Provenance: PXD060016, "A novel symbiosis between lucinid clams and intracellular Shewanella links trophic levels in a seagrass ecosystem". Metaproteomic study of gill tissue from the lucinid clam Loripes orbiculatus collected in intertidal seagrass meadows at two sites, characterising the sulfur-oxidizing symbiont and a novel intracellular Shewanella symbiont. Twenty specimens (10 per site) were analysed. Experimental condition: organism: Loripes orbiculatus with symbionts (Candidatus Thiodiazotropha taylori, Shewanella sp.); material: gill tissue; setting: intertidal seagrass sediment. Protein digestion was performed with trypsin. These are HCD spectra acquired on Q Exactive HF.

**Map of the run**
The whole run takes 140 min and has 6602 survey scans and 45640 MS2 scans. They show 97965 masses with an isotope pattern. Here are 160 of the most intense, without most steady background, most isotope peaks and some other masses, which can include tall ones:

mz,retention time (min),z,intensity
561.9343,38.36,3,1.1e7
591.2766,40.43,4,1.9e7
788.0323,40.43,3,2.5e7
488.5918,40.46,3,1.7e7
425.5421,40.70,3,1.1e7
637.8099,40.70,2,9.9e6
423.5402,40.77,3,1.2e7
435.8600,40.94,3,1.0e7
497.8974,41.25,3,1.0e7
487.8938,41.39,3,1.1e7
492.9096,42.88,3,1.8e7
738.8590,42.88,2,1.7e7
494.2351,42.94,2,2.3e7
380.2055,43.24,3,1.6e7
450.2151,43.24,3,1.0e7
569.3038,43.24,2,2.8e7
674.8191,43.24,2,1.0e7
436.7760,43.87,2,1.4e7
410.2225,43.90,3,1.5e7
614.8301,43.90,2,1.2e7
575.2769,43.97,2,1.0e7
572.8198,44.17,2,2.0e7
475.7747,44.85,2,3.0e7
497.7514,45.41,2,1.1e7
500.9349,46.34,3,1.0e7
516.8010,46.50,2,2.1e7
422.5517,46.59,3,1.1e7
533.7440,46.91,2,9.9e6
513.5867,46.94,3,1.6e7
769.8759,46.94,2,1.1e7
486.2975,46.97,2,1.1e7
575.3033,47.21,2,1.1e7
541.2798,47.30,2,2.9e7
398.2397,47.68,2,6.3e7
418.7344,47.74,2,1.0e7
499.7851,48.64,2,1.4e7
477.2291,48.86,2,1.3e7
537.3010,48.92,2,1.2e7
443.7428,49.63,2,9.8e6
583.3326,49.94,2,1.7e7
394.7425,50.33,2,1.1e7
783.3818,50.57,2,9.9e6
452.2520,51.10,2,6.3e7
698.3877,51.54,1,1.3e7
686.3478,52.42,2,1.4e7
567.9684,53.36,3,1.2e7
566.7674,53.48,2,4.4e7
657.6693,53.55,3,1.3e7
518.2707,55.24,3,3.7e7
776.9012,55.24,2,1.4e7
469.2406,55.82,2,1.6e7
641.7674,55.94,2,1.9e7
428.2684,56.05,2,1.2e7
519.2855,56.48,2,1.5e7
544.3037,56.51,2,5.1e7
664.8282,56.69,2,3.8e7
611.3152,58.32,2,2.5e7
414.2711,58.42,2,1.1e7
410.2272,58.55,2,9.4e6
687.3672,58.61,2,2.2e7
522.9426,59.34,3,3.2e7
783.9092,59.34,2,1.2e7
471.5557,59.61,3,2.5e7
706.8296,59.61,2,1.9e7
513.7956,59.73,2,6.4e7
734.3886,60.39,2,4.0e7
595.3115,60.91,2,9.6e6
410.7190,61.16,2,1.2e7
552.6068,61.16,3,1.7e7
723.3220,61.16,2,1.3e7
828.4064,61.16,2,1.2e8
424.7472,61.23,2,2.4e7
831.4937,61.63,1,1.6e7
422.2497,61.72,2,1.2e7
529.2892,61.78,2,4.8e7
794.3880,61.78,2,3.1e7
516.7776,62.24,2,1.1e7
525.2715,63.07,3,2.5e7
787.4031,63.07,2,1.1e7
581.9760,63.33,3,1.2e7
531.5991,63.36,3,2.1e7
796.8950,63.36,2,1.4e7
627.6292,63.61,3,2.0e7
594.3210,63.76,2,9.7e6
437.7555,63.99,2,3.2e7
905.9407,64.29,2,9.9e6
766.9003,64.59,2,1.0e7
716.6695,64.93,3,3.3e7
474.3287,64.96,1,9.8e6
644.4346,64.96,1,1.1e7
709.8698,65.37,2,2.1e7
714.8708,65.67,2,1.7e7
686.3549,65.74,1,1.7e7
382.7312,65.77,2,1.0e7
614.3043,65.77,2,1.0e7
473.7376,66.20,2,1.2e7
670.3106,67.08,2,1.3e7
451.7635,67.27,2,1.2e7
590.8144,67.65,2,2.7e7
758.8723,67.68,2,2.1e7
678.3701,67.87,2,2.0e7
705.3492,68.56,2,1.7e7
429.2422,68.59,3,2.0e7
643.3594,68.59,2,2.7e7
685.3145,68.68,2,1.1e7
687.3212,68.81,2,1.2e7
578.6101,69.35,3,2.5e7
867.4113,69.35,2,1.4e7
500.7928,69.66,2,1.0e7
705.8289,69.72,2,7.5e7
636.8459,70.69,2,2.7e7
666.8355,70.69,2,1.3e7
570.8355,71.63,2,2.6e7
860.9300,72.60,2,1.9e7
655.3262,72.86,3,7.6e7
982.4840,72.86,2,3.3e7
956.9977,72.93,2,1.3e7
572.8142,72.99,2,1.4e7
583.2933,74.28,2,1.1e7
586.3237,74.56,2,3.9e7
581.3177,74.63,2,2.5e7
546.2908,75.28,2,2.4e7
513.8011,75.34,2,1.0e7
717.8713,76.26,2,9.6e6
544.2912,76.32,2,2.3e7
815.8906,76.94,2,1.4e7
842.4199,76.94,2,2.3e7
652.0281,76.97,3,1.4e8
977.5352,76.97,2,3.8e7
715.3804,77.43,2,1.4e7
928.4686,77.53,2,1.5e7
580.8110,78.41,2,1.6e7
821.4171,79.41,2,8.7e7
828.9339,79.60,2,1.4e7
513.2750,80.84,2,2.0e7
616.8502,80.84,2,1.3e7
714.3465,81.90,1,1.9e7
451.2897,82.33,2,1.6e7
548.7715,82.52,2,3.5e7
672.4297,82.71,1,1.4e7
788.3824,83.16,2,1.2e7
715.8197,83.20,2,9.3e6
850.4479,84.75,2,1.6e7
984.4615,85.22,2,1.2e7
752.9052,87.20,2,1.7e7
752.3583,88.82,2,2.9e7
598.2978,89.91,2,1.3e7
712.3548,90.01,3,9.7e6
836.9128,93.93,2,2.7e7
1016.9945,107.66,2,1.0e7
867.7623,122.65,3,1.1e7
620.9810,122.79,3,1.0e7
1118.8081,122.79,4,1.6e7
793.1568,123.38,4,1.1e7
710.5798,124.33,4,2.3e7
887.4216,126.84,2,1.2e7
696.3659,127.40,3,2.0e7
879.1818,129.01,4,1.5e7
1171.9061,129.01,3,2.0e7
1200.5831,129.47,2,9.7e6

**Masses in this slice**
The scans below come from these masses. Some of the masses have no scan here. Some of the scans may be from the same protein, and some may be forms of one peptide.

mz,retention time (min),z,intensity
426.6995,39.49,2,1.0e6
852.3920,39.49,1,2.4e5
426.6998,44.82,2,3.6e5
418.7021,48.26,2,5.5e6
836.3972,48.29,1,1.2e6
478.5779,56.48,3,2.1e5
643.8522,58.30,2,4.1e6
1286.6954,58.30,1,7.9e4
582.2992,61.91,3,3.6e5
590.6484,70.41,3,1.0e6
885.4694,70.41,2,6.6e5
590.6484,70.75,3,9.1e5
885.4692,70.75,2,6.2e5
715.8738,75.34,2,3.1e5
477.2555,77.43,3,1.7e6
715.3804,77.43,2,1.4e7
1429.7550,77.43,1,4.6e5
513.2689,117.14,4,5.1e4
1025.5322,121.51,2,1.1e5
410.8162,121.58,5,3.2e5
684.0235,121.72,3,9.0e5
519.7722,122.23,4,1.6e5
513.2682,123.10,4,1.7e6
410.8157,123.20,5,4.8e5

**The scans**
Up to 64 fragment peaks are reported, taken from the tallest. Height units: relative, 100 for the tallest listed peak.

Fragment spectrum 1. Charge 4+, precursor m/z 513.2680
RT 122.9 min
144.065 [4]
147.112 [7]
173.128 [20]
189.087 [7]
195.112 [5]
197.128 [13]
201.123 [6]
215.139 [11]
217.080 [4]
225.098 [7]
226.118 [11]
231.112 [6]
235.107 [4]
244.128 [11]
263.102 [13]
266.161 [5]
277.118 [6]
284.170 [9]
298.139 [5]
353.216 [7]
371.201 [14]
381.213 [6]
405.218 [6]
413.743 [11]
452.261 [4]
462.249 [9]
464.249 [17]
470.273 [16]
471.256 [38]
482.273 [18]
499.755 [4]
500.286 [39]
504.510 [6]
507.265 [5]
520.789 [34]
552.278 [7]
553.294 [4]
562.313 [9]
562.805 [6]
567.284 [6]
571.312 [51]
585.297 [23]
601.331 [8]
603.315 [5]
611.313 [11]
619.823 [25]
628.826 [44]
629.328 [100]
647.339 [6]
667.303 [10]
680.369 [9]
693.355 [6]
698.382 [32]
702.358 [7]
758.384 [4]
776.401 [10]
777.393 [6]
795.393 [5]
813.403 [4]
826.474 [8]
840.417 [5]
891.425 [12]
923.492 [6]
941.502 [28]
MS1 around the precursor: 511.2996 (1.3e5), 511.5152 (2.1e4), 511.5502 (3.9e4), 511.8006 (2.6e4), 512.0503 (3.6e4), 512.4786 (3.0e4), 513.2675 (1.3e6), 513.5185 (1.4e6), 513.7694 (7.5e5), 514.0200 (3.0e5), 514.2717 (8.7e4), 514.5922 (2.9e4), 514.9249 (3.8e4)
Candidate: EIKFEFDTVDKLDVSHK - firm
Source protein: Ribulose bisphosphate carboxylase large chain (cbbL, A0A944M9Q7, Candidatus Thiodiazotropha)
Matched peaks: y1 at 147.11; internal-TV-CO at 173.13; internal-DT-CO at 189.09; internal-TV at 201.12; a2 at 215.14; internal-DT at 217.08; internal-SH at 225.10; internal-FD-CO at 235.11; internal-DK at 244.13; internal-FD at 263.10; y2-H2O at 266.16; internal-FE at 277.12; y2 at 284.17; b3-H2O at 353.22; y3 at 371.20; y10³⁺ at 381.21; y7²⁺ at 413.74; y4-H2O at 452.26; y8-H2O²⁺ at 462.25; y4 at 470.27; y8²⁺ at 471.26; b4-H2O at 500.29; y9²⁺ at 520.79; internal-KFEF at 552.28; y10-H2O²⁺ at 562.31; y10-NH3²⁺ at 562.81; y5-H2O at 567.28; y10²⁺ at 571.31; y5 at 585.30; y15³⁺ at 603.32; y11-H2O²⁺ at 619.82; y11²⁺ at 628.83; b5-H2O at 629.33; b5 at 647.34; y6-H2O at 680.37; y12-H2O²⁺ at 693.36; y6 at 698.38; y12²⁺ at 702.36; b6-H2O at 776.40; y7 at 826.47; b14²⁺ at 840.42; b7-H2O at 891.43; y8-H2O at 923.49; y8 at 941.50

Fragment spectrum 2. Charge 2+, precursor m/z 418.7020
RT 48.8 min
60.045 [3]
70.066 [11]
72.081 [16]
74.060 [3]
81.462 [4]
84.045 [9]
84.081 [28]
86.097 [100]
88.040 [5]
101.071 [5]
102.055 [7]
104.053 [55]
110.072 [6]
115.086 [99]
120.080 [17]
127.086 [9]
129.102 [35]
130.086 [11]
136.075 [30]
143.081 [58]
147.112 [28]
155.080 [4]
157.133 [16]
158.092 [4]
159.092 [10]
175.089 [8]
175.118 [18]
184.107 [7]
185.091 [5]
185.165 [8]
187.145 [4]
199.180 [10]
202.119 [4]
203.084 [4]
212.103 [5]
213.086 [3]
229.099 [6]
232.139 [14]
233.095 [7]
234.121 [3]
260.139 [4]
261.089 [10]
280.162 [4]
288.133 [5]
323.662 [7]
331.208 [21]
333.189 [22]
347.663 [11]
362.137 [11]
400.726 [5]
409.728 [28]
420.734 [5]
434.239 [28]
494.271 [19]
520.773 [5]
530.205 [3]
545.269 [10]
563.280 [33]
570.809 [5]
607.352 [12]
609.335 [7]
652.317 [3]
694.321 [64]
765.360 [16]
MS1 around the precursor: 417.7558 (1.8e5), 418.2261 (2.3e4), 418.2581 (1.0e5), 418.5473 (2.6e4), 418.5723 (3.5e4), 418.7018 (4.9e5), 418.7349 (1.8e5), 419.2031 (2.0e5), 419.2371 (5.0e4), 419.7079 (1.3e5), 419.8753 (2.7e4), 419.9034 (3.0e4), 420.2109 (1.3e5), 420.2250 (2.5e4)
Candidate: AAMETWK - firm
Source protein: Ribulose bisphosphate carboxylase large chain (cbbL, A0A944M9Q7, Candidatus Thiodiazotropha)
Matched peaks: imm T at 74.06; imm E-H2O at 84.05; imm K-NH3 at 84.08; imm E at 102.06; imm M at 104.05; a2 at 115.09; y1-H2O at 129.10; y1-NH3 at 130.09; b2 at 143.08; y1 at 147.11; imm W at 159.09; internal-AM-CO at 175.09; internal-AM at 203.08; internal-ME-CO at 233.10; internal-TW-CO at 260.14; internal-ME at 261.09; internal-TW at 288.13; y2 at 333.19; y5²⁺ at 347.66; internal-MET at 362.14; y3 at 434.24; y4-H2O at 545.27; y4 at 563.28; y5 at 694.32; y6 at 765.36

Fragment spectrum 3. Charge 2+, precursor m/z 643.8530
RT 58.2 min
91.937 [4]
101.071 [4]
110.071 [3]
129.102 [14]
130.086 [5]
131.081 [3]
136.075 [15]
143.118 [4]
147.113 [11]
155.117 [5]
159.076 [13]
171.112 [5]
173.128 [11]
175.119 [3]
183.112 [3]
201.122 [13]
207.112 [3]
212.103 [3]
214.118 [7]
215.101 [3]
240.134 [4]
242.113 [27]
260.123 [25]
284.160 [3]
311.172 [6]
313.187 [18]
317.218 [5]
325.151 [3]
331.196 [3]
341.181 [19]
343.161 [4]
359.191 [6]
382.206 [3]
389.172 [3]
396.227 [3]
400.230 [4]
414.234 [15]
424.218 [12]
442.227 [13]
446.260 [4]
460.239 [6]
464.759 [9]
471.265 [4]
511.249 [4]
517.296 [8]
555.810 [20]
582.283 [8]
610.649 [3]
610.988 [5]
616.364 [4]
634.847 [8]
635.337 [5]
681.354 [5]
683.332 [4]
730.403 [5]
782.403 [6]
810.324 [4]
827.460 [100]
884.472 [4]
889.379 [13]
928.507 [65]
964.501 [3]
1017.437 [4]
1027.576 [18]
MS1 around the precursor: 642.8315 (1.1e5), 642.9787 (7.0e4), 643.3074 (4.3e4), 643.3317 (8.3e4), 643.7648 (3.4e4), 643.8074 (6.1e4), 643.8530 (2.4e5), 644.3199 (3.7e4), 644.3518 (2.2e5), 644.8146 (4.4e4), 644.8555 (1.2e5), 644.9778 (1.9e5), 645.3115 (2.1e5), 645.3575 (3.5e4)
Candidate: TGTVTPNVAEAVK - firm
Source protein: Large ribosomal subunit protein uL1 (rplA, A0A2T3GWG9, Shewanella algae)
Matched peaks: y1-H2O at 129.10; y1-NH3 at 130.09; a2 at 131.08; internal-VA-CO at 143.12; y1 at 147.11; b2 at 159.08; internal-VA at 171.11; internal-TV-CO at 173.13; internal-TV-H2O at 183.11; internal-TV at 201.12; internal-PN at 212.10; internal-NV at 214.12; b3-H2O at 242.11; b3 at 260.12; internal-PNV at 311.17; y3 at 317.22; a4 at 331.20; b4-H2O at 341.18; b4 at 359.19; internal-PNVA at 382.21; y8²⁺ at 414.23; b5-H2O at 442.23; y4 at 446.26; b5 at 460.24; y9²⁺ at 464.76; internal-PNVAE at 511.25; y5 at 517.30; y11-H2O²⁺ at 555.81; internal-PNVAEA at 582.28; y6 at 616.36; parent-H2O²⁺ at 634.85; parent-NH3²⁺ at 635.34; y7 at 730.40; y8 at 827.46; y9 at 928.51; y10 at 1027.58

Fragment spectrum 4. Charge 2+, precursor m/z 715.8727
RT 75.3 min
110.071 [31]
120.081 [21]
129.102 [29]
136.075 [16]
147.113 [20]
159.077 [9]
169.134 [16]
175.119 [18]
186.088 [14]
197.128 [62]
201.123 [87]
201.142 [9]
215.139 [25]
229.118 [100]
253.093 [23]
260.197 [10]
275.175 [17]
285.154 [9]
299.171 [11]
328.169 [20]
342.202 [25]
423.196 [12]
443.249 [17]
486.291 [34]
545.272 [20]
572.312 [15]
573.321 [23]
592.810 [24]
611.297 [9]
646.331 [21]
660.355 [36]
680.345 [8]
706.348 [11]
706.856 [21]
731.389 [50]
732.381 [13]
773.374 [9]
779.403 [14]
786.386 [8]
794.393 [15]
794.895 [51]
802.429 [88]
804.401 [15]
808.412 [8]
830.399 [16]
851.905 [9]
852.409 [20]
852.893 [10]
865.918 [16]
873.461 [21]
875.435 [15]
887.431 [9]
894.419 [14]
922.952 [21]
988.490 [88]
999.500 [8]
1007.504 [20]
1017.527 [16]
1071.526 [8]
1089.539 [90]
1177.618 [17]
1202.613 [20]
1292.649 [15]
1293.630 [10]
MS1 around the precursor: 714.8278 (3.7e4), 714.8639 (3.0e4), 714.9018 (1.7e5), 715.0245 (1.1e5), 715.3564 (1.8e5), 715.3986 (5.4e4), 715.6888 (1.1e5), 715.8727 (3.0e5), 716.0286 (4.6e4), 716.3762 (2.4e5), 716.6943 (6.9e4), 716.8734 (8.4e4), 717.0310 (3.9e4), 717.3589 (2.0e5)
Candidate: DILTN(+0.98)AAASSPELK - firm
Source protein: Ribulose bisphosphate carboxylase large chain (cbbL, A0A944M9Q7, Candidatus Thiodiazotropha)
Matched peaks: y1-H2O at 129.10; y1 at 147.11; internal-AS at 159.08; internal-LT-H2O at 197.13; a2 at 201.12; internal-LT at 215.14; b2 at 229.12; y2 at 260.20; b3 at 342.20; b4 at 443.25; y4 at 486.29; y11²⁺ at 545.27; y5 at 573.32; y12-H2O²⁺ at 592.81; b6-H2O at 611.30; y6 at 660.36; y7 at 731.39; y8 at 802.43; y9 at 873.46; y10 at 988.49; y11-H2O at 1071.53; y11 at 1089.54; y12 at 1202.61

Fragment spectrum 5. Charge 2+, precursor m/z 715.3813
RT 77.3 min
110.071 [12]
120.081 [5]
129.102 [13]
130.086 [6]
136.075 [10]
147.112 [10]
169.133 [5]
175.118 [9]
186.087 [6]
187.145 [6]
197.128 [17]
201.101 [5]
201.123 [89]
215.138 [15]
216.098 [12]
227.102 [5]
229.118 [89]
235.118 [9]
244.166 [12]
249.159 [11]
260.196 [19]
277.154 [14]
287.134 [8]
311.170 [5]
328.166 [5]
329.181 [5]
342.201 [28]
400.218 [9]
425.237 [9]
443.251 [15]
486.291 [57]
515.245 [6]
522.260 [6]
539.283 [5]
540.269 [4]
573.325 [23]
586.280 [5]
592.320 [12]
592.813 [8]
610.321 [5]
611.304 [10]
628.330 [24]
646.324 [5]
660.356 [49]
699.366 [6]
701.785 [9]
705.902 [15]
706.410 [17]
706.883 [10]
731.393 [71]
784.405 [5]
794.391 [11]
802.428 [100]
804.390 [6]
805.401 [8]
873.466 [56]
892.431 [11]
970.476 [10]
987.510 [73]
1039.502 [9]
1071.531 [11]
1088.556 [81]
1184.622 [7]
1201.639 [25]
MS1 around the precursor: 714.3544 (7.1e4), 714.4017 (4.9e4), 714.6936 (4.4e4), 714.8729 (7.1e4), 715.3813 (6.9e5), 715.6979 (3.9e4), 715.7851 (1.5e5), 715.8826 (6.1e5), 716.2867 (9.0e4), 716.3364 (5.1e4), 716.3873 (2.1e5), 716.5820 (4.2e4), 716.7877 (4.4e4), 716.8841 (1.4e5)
Relative to scan 4, this peptide measures about 0.98 Da lighter. Shared peaks include scan 4's y1, y2, y4, y5, y6, y7, y8 and y9. Shifted by that mass: scan 4's y10 to 987.51, y11 to 1088.56, y12 to 1201.64.
Candidate: DILTNAAASSPELK - firm
Source protein: Ribulose bisphosphate carboxylase large chain (cbbL, A0A944M9Q7, Candidatus Thiodiazotropha)
Matched peaks: y1-H2O at 129.10; y1-NH3 at 130.09; y1 at 147.11; internal-NA at 186.09; internal-LT-CO at 187.15; internal-LT-H2O at 197.13; a2 at 201.12; internal-LT at 215.14; internal-TN at 216.10; internal-PE at 227.10; b2 at 229.12; y2 at 260.20; internal-TNA at 287.13; internal-LTN-H2O at 311.17; internal-LTN at 329.18; b3 at 342.20; internal-LTNA at 400.22; b4-H2O at 425.24; b4 at 443.25; y4 at 486.29; b5-H2O at 539.28; b5-NH3 at 540.27; y5 at 573.33; y12-H2O²⁺ at 592.32; y12-NH3²⁺ at 592.81; b6-H2O at 610.32; b6-NH3 at 611.30; b6 at 628.33; y6 at 660.36; b7 at 699.37; y7 at 731.39; y8 at 802.43; y9 at 873.47; y10-NH3 at 970.48; y10 at 987.51; y11-NH3 at 1071.53; y11 at 1088.56; y12-NH3 at 1184.62; y12 at 1201.64

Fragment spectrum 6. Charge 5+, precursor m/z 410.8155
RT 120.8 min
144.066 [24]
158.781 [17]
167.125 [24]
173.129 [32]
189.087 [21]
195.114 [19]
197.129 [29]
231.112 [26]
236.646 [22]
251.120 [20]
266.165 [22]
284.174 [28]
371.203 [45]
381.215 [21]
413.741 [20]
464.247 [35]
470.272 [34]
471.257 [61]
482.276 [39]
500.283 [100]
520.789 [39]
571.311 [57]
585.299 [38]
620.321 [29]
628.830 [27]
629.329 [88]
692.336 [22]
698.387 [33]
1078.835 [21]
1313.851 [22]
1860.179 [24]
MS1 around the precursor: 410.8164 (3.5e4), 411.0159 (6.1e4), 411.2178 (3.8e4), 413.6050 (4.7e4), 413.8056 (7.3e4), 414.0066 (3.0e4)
The same neutral mass as scan 1, at another charge, but 2 min earlier. Shared peaks include scan 1's y5, y6, y7²⁺, y8²⁺, y9²⁺, y10²⁺, y10³⁺ and y11²⁺.
Candidate: EIKFEFDTVDKLDVSHK - firm
Source protein: Ribulose bisphosphate carboxylase large chain (cbbL, A0A944M9Q7, Candidatus Thiodiazotropha)
Matched peaks: y2 at 284.17; y3 at 371.20; y10³⁺ at 381.22; y7²⁺ at 413.74; y4 at 470.27; y8²⁺ at 471.26; b4-H2O at 500.28; y9²⁺ at 520.79; y10²⁺ at 571.31; y5 at 585.30; y11-NH3²⁺ at 620.32; y11²⁺ at 628.83; b5-H2O at 629.33; y6 at 698.39

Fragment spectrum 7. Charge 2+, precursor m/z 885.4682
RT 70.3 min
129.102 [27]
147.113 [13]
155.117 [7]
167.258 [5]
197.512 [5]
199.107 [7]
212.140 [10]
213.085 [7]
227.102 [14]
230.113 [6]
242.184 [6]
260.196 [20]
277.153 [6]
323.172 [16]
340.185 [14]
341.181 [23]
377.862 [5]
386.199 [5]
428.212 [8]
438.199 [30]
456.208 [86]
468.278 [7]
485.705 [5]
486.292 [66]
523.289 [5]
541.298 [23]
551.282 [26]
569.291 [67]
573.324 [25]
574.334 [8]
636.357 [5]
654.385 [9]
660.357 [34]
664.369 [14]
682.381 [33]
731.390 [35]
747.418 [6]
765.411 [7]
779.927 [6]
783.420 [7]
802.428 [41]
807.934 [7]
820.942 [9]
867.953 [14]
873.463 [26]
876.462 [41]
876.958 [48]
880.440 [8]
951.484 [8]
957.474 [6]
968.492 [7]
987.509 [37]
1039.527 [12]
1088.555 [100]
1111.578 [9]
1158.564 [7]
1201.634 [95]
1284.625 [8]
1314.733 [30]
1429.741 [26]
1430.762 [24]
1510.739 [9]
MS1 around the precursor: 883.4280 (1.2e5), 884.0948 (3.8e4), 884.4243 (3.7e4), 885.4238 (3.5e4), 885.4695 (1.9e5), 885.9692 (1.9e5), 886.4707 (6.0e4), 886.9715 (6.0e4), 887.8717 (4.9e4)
Against scan 5, the neutral mass is about 340.17 Da heavier. The peaks in common include that scan's y5, y6, y7, y8, y9, y10, y11 and y12. Shifted by that mass: that scan's b2 to 569.29 (b5 here), b3 to 682.38 (b6 here), b4 to 783.42 (b7 here), b6 to 968.49 (b9 here), b7 to 1039.53 (b10 here).
Candidate: (+26.02)-EGKDILTNAAASSPELK - good
Source protein: Ribulose bisphosphate carboxylase large chain (cbbL, A0A944M9Q7, Candidatus Thiodiazotropha)
Matched peaks: y1-H2O at 129.10; y1 at 147.11; internal-PE-CO at 199.11; b2 at 213.09; internal-PE at 227.10; internal-AAS at 230.11; y2-H2O at 242.18; y2 at 260.20; b3-H2O at 323.17; internal-PEL at 340.19; b3 at 341.18; a4 at 428.21; b4-H2O at 438.20; b4 at 456.21; y4-H2O at 468.28; y4 at 486.29; a5 at 541.30; b5-H2O at 551.28; b5 at 569.29; y5 at 573.32; a6 at 654.39; y6 at 660.36; b6-H2O at 664.37; b6 at 682.38; y7 at 731.39; b7-H2O at 765.41; b7 at 783.42; y8 at 802.43; y16²⁺ at 807.93; y9 at 873.46; parent-H2O²⁺ at 876.46; parent-NH3²⁺ at 876.96; b8-NH3 at 880.44; b9-NH3 at 951.48; b9 at 968.49; y10 at 987.51; b10 at 1039.53; y11 at 1088.56; y12 at 1201.63; b13 at 1284.63; y13 at 1314.73; y14 at 1429.74; b15 at 1510.74

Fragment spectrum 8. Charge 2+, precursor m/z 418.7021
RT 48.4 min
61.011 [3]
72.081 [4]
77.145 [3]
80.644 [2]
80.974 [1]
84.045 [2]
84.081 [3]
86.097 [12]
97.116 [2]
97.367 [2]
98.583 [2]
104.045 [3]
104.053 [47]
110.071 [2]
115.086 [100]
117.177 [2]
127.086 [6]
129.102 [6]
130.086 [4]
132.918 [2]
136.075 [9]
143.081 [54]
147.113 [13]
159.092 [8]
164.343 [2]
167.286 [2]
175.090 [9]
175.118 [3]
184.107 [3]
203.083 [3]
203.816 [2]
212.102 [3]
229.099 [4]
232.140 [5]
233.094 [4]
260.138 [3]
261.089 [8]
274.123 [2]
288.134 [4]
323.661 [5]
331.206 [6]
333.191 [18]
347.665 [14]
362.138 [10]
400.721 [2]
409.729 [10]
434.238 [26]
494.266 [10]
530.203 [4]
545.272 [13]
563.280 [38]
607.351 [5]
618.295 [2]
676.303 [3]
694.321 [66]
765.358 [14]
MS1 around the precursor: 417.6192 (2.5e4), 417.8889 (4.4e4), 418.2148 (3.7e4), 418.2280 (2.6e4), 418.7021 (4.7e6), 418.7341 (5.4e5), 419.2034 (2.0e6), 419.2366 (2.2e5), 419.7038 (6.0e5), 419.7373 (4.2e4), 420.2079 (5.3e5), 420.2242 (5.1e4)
Same precursor as scan 2 and at about the same time. Recurring here: that scan's b2, y1, y2, y3, y4, y5, y5²⁺ and y6.
Candidate: AAMETWK - firm
Source protein: Ribulose bisphosphate carboxylase large chain (cbbL, A0A944M9Q7, Candidatus Thiodiazotropha)
Matched peaks: imm E-H2O at 84.05; imm K-NH3 at 84.08; imm M at 104.05; a2 at 115.09; y1-H2O at 129.10; y1-NH3 at 130.09; b2 at 143.08; y1 at 147.11; imm W at 159.09; internal-AM-CO at 175.09; internal-AM at 203.08; internal-ME-CO at 233.09; internal-TW-CO at 260.14; internal-ME at 261.09; b3 at 274.12; internal-TW at 288.13; y2 at 333.19; y5²⁺ at 347.67; internal-MET at 362.14; y3 at 434.24; y4-H2O at 545.27; y4 at 563.28; y5 at 694.32; y6 at 765.36

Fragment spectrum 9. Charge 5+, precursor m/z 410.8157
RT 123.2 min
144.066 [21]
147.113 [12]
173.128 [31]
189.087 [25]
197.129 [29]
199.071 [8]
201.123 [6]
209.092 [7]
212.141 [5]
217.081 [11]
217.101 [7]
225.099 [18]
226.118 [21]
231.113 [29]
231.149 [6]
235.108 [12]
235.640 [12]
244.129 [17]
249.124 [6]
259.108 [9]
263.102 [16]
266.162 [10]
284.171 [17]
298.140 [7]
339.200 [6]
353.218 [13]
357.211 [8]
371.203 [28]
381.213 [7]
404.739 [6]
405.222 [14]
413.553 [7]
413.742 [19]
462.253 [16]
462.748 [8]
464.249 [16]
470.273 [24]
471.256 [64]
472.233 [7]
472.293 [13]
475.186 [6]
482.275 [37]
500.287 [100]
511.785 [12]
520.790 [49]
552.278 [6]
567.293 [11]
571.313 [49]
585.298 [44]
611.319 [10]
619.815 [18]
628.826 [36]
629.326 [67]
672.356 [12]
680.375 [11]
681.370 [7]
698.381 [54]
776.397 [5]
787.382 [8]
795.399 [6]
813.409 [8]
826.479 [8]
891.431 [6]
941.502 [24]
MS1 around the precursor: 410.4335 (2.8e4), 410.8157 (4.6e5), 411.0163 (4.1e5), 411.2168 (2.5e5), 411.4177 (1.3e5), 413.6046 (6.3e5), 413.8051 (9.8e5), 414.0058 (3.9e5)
The same neutral mass as scan 1, in a different charge state and at about the same time. Shared peaks include scan 1's y7, y7²⁺, y8, y8²⁺, y9²⁺, y10²⁺, y10³⁺ and y11²⁺.
Candidate: EIKFEFDTVDKLDVSHK - firm
Source protein: Ribulose bisphosphate carboxylase large chain (cbbL, A0A944M9Q7, Candidatus Thiodiazotropha)
Matched peaks: y1 at 147.11; internal-TV-CO at 173.13; internal-DT-CO at 189.09; internal-DT-H2O at 199.07; internal-TV at 201.12; internal-DT at 217.08; internal-SH at 225.10; internal-FD-CO at 235.11; y4²⁺ at 235.64; internal-DK at 244.13; internal-FD at 263.10; y2-H2O at 266.16; y2 at 284.17; b3-H2O at 353.22; internal-DKL at 357.21; y3 at 371.20; y10³⁺ at 381.21; y7-H2O²⁺ at 404.74; y7²⁺ at 413.74; y8-H2O²⁺ at 462.25; y4 at 470.27; y8²⁺ at 471.26; b4-H2O at 500.29; y9-H2O²⁺ at 511.79; y9²⁺ at 520.79; internal-KFEF at 552.28; y5-H2O at 567.29; y10²⁺ at 571.31; y5 at 585.30; y11-H2O²⁺ at 619.82; y11²⁺ at 628.83; b5-H2O at 629.33; y6-H2O at 680.38; y6 at 698.38; b6-H2O at 776.40; y7 at 826.48; b7-H2O at 891.43; y8 at 941.50

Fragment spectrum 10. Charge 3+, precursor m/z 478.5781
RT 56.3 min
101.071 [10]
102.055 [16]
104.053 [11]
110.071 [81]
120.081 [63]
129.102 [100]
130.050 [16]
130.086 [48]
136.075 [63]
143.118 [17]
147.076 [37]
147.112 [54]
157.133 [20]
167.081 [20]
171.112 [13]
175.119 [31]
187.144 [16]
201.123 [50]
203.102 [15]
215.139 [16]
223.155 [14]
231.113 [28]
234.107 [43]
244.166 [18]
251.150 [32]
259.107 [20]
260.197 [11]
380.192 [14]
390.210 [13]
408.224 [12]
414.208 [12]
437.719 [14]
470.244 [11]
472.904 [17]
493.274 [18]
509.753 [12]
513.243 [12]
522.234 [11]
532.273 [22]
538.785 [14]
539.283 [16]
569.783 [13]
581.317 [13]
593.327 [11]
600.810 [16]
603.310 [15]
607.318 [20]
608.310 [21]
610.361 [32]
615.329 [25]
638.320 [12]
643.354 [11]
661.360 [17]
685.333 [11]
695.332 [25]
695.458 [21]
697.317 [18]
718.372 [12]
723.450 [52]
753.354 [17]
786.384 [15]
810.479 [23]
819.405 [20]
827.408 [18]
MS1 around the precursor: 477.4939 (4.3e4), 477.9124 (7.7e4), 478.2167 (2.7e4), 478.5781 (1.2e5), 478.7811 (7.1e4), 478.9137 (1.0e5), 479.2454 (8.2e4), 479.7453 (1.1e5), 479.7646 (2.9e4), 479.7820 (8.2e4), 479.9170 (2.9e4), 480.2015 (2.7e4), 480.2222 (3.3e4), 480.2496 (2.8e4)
Candidate: unassigned

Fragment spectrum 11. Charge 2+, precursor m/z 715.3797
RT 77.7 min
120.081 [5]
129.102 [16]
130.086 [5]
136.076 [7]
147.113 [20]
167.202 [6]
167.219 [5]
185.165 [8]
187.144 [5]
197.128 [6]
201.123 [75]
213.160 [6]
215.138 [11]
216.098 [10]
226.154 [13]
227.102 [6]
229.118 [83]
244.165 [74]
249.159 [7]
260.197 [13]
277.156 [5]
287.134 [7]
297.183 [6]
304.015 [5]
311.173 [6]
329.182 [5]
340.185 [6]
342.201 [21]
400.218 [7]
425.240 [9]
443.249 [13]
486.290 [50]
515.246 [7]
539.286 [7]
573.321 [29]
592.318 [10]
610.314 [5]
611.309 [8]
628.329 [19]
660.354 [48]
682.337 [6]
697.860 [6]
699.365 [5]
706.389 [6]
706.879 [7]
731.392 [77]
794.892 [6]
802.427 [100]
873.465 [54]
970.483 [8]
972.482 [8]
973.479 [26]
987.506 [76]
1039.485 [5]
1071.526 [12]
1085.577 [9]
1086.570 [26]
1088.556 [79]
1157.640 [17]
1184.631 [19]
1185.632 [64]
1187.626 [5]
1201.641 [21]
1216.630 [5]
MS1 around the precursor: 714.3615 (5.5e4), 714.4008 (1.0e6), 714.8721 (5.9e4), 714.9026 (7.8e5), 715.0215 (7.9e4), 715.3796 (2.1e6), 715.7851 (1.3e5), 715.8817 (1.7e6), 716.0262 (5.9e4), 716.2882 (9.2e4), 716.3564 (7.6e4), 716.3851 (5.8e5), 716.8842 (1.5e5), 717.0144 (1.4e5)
The same precursor as scan 5 and at about the same time. The peaks in common include scan 5's y5, y6, y7, y8, y9, y10, y11 and y12.
Candidate: DILTNAAASSPELK - firm
Source protein: Ribulose bisphosphate carboxylase large chain (cbbL, A0A944M9Q7, Candidatus Thiodiazotropha)
Matched peaks: y1-H2O at 129.10; y1-NH3 at 130.09; y1 at 147.11; internal-LT-CO at 187.14; internal-LT-H2O at 197.13; a2 at 201.12; internal-LT at 215.14; internal-TN at 216.10; internal-PE at 227.10; b2 at 229.12; y2 at 260.20; internal-TNA at 287.13; internal-LTN-H2O at 311.17; internal-LTN at 329.18; internal-PEL at 340.19; b3 at 342.20; internal-LTNA at 400.22; b4-H2O at 425.24; b4 at 443.25; y4 at 486.29; b5-H2O at 539.29; y5 at 573.32; y12-H2O²⁺ at 592.32; b6-H2O at 610.31; b6 at 628.33; y6 at 660.35; b7-NH3 at 682.34; b7 at 699.37; y7 at 731.39; y8 at 802.43; y9 at 873.47; y10-NH3 at 970.48; y10 at 987.51; y11-NH3 at 1071.53; y11 at 1088.56; y12 at 1201.64

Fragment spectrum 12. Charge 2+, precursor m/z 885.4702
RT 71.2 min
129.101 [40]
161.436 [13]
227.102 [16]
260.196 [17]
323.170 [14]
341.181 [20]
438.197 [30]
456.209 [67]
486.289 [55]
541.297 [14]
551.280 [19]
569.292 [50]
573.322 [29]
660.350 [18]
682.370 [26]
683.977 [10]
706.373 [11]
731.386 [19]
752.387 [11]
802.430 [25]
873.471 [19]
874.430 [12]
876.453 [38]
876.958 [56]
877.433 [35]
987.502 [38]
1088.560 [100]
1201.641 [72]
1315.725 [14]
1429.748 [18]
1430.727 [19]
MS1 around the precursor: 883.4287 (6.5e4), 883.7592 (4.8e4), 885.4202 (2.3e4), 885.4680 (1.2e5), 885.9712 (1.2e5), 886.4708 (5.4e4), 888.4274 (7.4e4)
Same precursor as scan 7. Shared peaks include that scan's y6, y7, y8, y9, y10, y11, y12 and y14.
Candidate: (+26.02)-EGKDILTNAAASSPELK - good
Source protein: Ribulose bisphosphate carboxylase large chain (cbbL, A0A944M9Q7, Candidatus Thiodiazotropha)
Matched peaks: y1-H2O at 129.10; internal-PE at 227.10; y2 at 260.20; b3-H2O at 323.17; b3 at 341.18; b4-H2O at 438.20; b4 at 456.21; y4 at 486.29; a5 at 541.30; b5-H2O at 551.28; b5 at 569.29; y5 at 573.32; y6 at 660.35; b6 at 682.37; y14-H2O²⁺ at 706.37; y7 at 731.39; y8 at 802.43; y9 at 873.47; parent-H2O²⁺ at 876.45; parent-NH3²⁺ at 876.96; y10 at 987.50; y11 at 1088.56; y12 at 1201.64; y14 at 1429.75

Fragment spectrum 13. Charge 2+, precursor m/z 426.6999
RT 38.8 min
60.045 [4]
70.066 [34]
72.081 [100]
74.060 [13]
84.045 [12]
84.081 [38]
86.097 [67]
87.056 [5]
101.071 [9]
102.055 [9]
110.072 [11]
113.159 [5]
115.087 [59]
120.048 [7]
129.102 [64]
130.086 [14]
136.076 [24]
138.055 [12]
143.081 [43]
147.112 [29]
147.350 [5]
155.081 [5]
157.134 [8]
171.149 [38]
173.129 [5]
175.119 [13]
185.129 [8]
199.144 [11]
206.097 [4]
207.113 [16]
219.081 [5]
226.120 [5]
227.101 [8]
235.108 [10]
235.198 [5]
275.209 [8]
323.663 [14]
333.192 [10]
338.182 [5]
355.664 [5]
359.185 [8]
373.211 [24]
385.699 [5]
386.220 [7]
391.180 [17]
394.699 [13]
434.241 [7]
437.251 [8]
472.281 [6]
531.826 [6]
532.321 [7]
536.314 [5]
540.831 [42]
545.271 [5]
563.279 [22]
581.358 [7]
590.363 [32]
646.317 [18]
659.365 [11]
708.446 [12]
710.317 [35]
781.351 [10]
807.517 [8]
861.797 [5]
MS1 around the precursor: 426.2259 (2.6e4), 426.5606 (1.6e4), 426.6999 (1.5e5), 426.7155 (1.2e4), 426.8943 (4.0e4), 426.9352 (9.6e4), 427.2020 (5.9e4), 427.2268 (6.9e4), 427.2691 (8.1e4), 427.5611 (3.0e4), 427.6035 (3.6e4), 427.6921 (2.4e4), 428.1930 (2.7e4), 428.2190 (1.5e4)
Against scan 8, the neutral mass is about 16.00 Da heavier. The peaks in common include scan 8's b2, y1, y2, y3 and y4. Shifted by that mass, divided by the ion's charge: that scan's y5 to 710.32, y5²⁺ to 355.66, y6 to 781.35.
Candidate: AAM(+15.99)ETWK - firm
Source protein: Ribulose bisphosphate carboxylase large chain (cbbL, A0A944M9Q7, Candidatus Thiodiazotropha)
Matched peaks: imm T at 74.06; imm E-H2O at 84.05; imm K-NH3 at 84.08; imm E at 102.06; a2 at 115.09; y1-H2O at 129.10; y1-NH3 at 130.09; b2 at 143.08; y1 at 147.11; b3-CH4SO at 226.12; y5-CH4SO²⁺ at 323.66; y2 at 333.19; y5²⁺ at 355.66; y6²⁺ at 391.18; parent-CH4SO²⁺ at 394.70; y3 at 434.24; y4-H2O at 545.27; y4 at 563.28; y5-CH4SO at 646.32; y5 at 710.32; y6 at 781.35

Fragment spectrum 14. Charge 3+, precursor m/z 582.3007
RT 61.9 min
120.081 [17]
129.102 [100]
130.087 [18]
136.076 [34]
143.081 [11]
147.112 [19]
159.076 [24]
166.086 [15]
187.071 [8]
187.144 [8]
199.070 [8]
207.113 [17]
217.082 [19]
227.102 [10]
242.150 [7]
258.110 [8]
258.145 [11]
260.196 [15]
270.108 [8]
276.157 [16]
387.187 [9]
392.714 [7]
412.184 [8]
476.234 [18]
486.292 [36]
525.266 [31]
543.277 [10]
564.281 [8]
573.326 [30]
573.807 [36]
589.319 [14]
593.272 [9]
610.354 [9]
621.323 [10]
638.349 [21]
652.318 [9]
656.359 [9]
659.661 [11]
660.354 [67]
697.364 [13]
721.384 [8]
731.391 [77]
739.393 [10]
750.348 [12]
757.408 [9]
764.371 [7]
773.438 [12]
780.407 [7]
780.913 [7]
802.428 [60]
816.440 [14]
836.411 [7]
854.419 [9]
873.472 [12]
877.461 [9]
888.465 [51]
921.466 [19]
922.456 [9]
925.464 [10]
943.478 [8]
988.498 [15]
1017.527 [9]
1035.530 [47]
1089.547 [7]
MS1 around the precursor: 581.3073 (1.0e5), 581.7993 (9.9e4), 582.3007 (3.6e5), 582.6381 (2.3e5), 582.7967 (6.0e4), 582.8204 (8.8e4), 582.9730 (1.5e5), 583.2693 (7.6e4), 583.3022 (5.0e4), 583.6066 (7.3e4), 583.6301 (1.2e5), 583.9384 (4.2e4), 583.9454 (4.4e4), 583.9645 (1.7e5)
Relative to scan 4, the neutral mass is about 314.15 Da heavier. The peaks in common include scan 4's y4, y5, y6, y7, y8, y9, y10 and y11. Moved by the same mass: that scan's b2 to 543.28 (b5 here), b3 to 656.36 (b6 here), b4 to 757.41 (b7 here).
Candidate: EGKDILTN(+0.98)AAASSPELK - firm
Source protein: Ribulose bisphosphate carboxylase large chain (cbbL, A0A944M9Q7, Candidatus Thiodiazotropha)
Matched peaks: y1-H2O at 129.10; y1-NH3 at 130.09; internal-AA at 143.08; y1 at 147.11; a2 at 159.08; b2 at 187.07; internal-TN(+0.98)-H2O at 199.07; internal-TN(+0.98) at 217.08; internal-PE at 227.10; internal-N(+0.98)AA at 258.11; y2 at 260.20; y8-H2O²⁺ at 392.71; b4-H2O at 412.18; y4 at 486.29; b5-H2O at 525.27; b5 at 543.28; y5 at 573.33; b6-H2O at 638.35; b6 at 656.36; y6 at 660.35; y7 at 731.39; b7-H2O at 739.39; b7 at 757.41; y8 at 802.43; b8-H2O at 854.42; y9 at 873.47; b9-H2O at 925.46; b9 at 943.48; y10 at 988.50; y11 at 1089.55

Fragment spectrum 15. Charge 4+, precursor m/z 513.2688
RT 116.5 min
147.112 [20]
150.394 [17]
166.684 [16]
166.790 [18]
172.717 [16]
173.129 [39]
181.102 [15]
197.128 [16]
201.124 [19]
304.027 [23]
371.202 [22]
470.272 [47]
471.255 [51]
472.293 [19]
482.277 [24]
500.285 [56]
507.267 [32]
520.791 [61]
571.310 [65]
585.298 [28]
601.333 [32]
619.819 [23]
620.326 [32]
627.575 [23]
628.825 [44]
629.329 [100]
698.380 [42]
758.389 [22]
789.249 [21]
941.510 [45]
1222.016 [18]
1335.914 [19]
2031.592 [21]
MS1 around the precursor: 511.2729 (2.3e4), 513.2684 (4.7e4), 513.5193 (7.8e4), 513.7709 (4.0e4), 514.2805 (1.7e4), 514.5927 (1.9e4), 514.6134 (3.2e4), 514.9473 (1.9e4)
Same precursor as scan 1, but 6 min earlier. Shared peaks include that scan's y4, y5, y6, y8, y8²⁺, y9²⁺, y10²⁺ and y11²⁺.
Candidate: EIKFEFDTVDKLDVSHK - firm
Source protein: Ribulose bisphosphate carboxylase large chain (cbbL, A0A944M9Q7, Candidatus Thiodiazotropha)
Matched peaks: y1 at 147.11; internal-TV-CO at 173.13; internal-TV at 201.12; y3 at 371.20; y4 at 470.27; y8²⁺ at 471.26; b4-H2O at 500.29; y9²⁺ at 520.79; y10²⁺ at 571.31; y5 at 585.30; y11-H2O²⁺ at 619.82; y11-H2O²⁺+i at 620.33; y11²⁺ at 628.83; b5-H2O at 629.33; y6 at 698.38; y8 at 941.51

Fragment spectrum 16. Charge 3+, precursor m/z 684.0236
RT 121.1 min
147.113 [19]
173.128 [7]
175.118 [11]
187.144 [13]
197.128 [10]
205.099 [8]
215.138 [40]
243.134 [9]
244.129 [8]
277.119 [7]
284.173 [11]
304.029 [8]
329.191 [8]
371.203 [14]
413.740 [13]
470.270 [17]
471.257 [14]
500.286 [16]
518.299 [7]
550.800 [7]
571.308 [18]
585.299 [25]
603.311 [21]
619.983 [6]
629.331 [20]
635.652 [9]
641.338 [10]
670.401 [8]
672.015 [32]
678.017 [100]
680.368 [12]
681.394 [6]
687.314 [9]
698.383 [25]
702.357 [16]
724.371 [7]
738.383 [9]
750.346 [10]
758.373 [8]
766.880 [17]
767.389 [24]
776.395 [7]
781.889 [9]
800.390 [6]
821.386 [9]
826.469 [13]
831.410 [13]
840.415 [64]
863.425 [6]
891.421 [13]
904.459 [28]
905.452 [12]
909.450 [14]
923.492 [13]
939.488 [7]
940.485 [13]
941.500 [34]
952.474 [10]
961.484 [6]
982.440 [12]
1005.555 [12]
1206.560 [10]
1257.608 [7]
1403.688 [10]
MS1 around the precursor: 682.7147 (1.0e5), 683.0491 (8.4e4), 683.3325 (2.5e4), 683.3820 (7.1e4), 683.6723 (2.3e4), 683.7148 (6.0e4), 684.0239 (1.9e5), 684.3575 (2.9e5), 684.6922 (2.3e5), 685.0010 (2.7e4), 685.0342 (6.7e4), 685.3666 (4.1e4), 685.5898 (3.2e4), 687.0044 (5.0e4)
Same neutral mass as scan 15, in a different charge state, but 5 min later. The peaks in common include scan 15's y1, y3, y4, y5, y6, y8, y8²⁺ and y10²⁺.
Candidate: EIKFEFDTVDKLDVSHK - firm
Source protein: Ribulose bisphosphate carboxylase large chain (cbbL, A0A944M9Q7, Candidatus Thiodiazotropha)
Matched peaks: y1 at 147.11; a2 at 215.14; b2 at 243.13; internal-DK at 244.13; internal-FE at 277.12; y2 at 284.17; y3 at 371.20; y7²⁺ at 413.74; y4 at 470.27; y8²⁺ at 471.26; b4-H2O at 500.29; b4 at 518.30; y10²⁺ at 571.31; y5 at 585.30; y15³⁺ at 603.31; b5-H2O at 629.33; parent-H2O³⁺ at 678.02; y6-H2O at 680.37; y6 at 698.38; y12²⁺ at 702.36; b12-H2O²⁺ at 724.37; y13-NH3²⁺ at 758.37; y13²⁺ at 766.88; b6-H2O at 776.40; b13-H2O²⁺ at 781.89; y7 at 826.47; b14-H2O²⁺ at 831.41; b14²⁺ at 840.42; b7-H2O at 891.42; y15²⁺ at 904.46; b7 at 909.45; y8-H2O at 923.49; y8 at 941.50; b16²⁺ at 952.47; b10-H2O at 1206.56

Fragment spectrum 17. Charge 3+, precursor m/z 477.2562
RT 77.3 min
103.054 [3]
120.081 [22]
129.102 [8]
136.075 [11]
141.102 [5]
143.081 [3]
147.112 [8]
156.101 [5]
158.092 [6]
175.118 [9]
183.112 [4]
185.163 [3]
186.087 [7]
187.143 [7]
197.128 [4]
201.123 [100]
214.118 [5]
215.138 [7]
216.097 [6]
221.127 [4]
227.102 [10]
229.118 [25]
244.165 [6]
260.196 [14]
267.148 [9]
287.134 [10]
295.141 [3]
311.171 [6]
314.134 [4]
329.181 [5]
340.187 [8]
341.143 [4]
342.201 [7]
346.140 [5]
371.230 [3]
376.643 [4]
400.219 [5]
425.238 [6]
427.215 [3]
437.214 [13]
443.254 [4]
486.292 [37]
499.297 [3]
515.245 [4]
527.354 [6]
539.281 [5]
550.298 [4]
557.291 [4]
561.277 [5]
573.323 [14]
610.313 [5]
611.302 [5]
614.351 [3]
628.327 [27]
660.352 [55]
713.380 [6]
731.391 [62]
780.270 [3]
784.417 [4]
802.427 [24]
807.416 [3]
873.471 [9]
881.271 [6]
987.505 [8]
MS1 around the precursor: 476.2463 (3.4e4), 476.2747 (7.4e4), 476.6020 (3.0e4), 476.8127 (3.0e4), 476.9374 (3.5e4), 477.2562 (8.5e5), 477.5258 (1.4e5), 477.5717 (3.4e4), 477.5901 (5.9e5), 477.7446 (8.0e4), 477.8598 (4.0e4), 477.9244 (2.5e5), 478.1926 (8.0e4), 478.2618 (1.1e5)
Same neutral mass as scan 5, in a different charge state and at about the same time. Shared peaks include scan 5's y2, y4, y5, y6, y7, y8, y9 and y10.
Candidate: DILTNAAASSPELK - firm
Source protein: Ribulose bisphosphate carboxylase large chain (cbbL, A0A944M9Q7, Candidatus Thiodiazotropha)
Matched peaks: y1-H2O at 129.10; internal-AA at 143.08; y1 at 147.11; internal-NA-CO at 158.09; internal-NA at 186.09; internal-LT-CO at 187.14; internal-LT-H2O at 197.13; a2 at 201.12; internal-AAA at 214.12; internal-LT at 215.14; internal-TN at 216.10; internal-PE at 227.10; b2 at 229.12; y2 at 260.20; internal-TNA at 287.13; internal-LTN-H2O at 311.17; internal-SPE at 314.13; internal-LTN at 329.18; internal-PEL at 340.19; b3 at 342.20; y3-H2O at 371.23; internal-LTNA at 400.22; b4-H2O at 425.24; internal-SPEL at 427.22; y4 at 486.29; b5-H2O at 539.28; b5 at 557.29; y5 at 573.32; b6-H2O at 610.31; b6-NH3 at 611.30; b6 at 628.33; y6 at 660.35; y7-H2O at 713.38; y7 at 731.39; y8-H2O at 784.42; y8 at 802.43; y9 at 873.47; y10 at 987.51

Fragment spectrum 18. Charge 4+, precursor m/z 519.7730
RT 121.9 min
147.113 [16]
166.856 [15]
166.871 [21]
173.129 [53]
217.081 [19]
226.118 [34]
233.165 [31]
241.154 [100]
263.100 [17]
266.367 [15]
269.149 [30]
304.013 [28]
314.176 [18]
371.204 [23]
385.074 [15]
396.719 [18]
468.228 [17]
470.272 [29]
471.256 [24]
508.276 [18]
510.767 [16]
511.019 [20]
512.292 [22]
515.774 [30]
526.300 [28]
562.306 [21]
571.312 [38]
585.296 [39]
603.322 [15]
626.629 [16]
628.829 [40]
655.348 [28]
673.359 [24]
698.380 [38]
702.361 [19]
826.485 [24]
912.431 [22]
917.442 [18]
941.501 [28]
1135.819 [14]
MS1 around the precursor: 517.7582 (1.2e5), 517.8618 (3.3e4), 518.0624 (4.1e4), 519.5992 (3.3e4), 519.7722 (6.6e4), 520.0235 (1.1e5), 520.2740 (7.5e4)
Relative to scan 16, the neutral mass is about 26.01 Da heavier. The peaks in common include that scan's y5, y6, y7, y8, y8²⁺, y10²⁺, y12²⁺ and y15³⁺. Shifted by that mass: that scan's b2 to 269.15.
Candidate: (+26.02)-EIKFEFDTVDKLDVSHK - fair
Source protein: Ribulose bisphosphate carboxylase large chain (cbbL, A0A944M9Q7, Candidatus Thiodiazotropha), if the peptide is right
Matched peaks: y1 at 147.11; internal-DT at 217.08; a2 at 241.15; b2 at 269.15; y3 at 371.20; b7²⁺ at 468.23; y4 at 470.27; y8²⁺ at 471.26; b4-H2O at 526.30; y10-H2O²⁺ at 562.31; y10²⁺ at 571.31; y5 at 585.30; y15³⁺ at 603.32; y11²⁺ at 628.83; b5-H2O at 655.35; b5 at 673.36; y6 at 698.38; y12²⁺ at 702.36; y7 at 826.49; b7-H2O at 917.44; y8 at 941.50

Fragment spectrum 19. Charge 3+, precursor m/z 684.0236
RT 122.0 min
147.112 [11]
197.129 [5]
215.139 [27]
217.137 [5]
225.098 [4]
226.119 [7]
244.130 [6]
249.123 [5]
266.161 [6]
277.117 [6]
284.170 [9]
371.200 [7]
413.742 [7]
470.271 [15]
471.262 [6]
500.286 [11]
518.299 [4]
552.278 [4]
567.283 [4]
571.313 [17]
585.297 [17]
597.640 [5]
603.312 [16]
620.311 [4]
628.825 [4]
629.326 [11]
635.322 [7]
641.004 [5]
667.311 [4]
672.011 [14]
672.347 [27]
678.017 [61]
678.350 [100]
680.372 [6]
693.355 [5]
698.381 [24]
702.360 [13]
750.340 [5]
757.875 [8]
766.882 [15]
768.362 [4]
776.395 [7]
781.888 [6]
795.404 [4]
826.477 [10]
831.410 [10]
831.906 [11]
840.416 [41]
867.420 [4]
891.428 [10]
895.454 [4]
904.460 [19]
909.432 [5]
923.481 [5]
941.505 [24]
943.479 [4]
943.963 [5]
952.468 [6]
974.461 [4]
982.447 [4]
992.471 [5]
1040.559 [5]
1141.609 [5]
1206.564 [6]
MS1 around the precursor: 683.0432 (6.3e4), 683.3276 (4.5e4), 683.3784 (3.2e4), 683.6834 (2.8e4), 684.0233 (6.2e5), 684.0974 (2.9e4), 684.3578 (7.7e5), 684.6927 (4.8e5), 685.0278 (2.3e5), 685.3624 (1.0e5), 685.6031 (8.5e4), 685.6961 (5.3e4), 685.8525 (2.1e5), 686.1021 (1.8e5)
Same precursor as scan 16. The peaks in common include that scan's y7, y7²⁺, y8, y10²⁺, y12²⁺, y13²⁺, y15²⁺ and y15³⁺.
Candidate: EIKFEFDTVDKLDVSHK - firm
Source protein: Ribulose bisphosphate carboxylase large chain (cbbL, A0A944M9Q7, Candidatus Thiodiazotropha)
Matched peaks: y1 at 147.11; a2 at 215.14; internal-SH at 225.10; internal-DK at 244.13; internal-FE-CO at 249.12; y2-H2O at 266.16; internal-FE at 277.12; y2 at 284.17; y3 at 371.20; y7²⁺ at 413.74; y4 at 470.27; b4-H2O at 500.29; b4 at 518.30; internal-KFEF at 552.28; y5-H2O at 567.28; y10²⁺ at 571.31; y5 at 585.30; y15³⁺ at 603.31; y11-NH3²⁺ at 620.31; y11²⁺ at 628.83; b5-H2O at 629.33; y16³⁺ at 641.00; parent-H2O³⁺ at 678.02; parent-NH3³⁺ at 678.35; y6-H2O at 680.37; y12-H2O²⁺ at 693.36; y6 at 698.38; y12²⁺ at 702.36; y13-H2O²⁺ at 757.88; y13²⁺ at 766.88; b6-H2O at 776.40; b13-H2O²⁺ at 781.89; y7 at 826.48; b14-NH3²⁺ at 831.91; b14²⁺ at 840.42; b7-H2O at 891.43; y15-H2O²⁺ at 895.45; y15²⁺ at 904.46; b7 at 909.43; y8-H2O at 923.48; y8 at 941.51; b16-H2O²⁺ at 943.48; b16-NH3²⁺ at 943.96; b16²⁺ at 952.47; b8-H2O at 992.47; y9 at 1040.56; y10 at 1141.61; b10-H2O at 1206.56

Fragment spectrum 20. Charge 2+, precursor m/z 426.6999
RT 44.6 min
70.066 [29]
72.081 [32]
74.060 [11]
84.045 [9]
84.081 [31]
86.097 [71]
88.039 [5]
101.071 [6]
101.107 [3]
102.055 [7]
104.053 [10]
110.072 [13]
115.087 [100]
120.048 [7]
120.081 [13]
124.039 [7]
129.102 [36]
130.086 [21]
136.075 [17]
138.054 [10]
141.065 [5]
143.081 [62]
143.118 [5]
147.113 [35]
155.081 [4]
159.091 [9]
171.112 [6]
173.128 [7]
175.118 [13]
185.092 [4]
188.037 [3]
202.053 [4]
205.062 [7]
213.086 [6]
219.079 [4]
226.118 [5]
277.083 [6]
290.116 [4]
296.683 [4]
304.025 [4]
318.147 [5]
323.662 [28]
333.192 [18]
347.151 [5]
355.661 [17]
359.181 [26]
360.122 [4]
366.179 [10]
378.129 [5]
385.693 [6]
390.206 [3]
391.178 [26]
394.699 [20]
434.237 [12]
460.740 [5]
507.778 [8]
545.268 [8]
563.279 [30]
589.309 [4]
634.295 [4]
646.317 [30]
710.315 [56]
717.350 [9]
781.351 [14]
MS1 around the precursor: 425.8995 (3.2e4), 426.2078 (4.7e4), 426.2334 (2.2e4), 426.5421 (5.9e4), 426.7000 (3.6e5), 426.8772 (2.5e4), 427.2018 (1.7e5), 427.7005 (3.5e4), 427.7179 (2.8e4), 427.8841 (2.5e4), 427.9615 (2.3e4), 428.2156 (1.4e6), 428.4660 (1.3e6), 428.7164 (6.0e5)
The same precursor as scan 13, but 6 min later. Shared peaks include that scan's y1, y2, y3, y4, y5, y5²⁺, y6 and y6²⁺.
Candidate: AAM(+15.99)ETWK - firm
Source protein: Ribulose bisphosphate carboxylase large chain (cbbL, A0A944M9Q7, Candidatus Thiodiazotropha)
Matched peaks: imm T at 74.06; imm E-H2O at 84.05; imm K-NH3 at 84.08; imm K at 101.11; imm E at 102.06; imm M at 104.05; a2 at 115.09; y1-H2O at 129.10; y1-NH3 at 130.09; b2 at 143.08; y1 at 147.11; imm W at 159.09; internal-AM(+15.99) at 219.08; b3-CH4SO at 226.12; internal-M(+15.99)E at 277.08; b3 at 290.12; y5-CH4SO²⁺ at 323.66; y2 at 333.19; y5-NH3²⁺ at 347.15; y5²⁺ at 355.66; y6-CH4SO²⁺ at 359.18; internal-M(+15.99)ET-H2O at 360.12; internal-M(+15.99)ET at 378.13; y6²⁺ at 391.18; parent-CH4SO²⁺ at 394.70; y3 at 434.24; y4-H2O at 545.27; y4 at 563.28; y5-CH4SO at 646.32; y5 at 710.32; y6-CH4SO at 717.35; y6 at 781.35

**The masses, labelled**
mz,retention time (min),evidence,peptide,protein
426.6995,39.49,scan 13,AAM(+15.99)ETWK,cbbL
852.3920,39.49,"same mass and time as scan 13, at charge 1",AAM(+15.99)ETWK,cbbL
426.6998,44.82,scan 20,AAM(+15.99)ETWK,cbbL
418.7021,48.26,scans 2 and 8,AAMETWK,cbbL
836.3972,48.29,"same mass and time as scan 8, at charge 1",AAMETWK,cbbL
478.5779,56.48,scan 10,unknown,-
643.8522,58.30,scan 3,TGTVTPNVAEAVK,rplA
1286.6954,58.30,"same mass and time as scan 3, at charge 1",TGTVTPNVAEAVK,rplA
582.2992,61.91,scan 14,EGKDILTN(+0.98)AAASSPELK,cbbL
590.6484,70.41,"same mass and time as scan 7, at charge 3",(+26.02)-EGKDILTNAAASSPELK,cbbL
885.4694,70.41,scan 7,(+26.02)-EGKDILTNAAASSPELK,cbbL
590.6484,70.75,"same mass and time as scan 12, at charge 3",(+26.02)-EGKDILTNAAASSPELK,cbbL
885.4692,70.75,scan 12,(+26.02)-EGKDILTNAAASSPELK,cbbL
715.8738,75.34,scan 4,DILTN(+0.98)AAASSPELK,cbbL
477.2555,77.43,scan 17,DILTNAAASSPELK,cbbL
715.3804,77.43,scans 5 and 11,DILTNAAASSPELK,cbbL
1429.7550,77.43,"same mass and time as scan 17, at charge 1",DILTNAAASSPELK,cbbL
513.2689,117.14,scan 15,EIKFEFDTVDKLDVSHK,cbbL
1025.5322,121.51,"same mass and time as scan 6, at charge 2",EIKFEFDTVDKLDVSHK,cbbL
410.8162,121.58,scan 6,EIKFEFDTVDKLDVSHK,cbbL
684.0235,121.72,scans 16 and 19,EIKFEFDTVDKLDVSHK,cbbL
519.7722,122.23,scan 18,(+26.02)-EIKFEFDTVDKLDVSHK (uncertain),"cbbL, if the peptide is right"
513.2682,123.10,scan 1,EIKFEFDTVDKLDVSHK,cbbL
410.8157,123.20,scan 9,EIKFEFDTVDKLDVSHK,cbbL

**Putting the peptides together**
- Scans 1, 2, 4, 5, 6, 7, 8, 9, 11, 12, 13, 14, 15, 16, 17, 19 and 20: 4 peptides of Ribulose bisphosphate carboxylase large chain (cbbL, A0A944M9Q7, Candidatus Thiodiazotropha). These scans cover residues 432-472 of its 472 residues. Scan 18 may belong here too.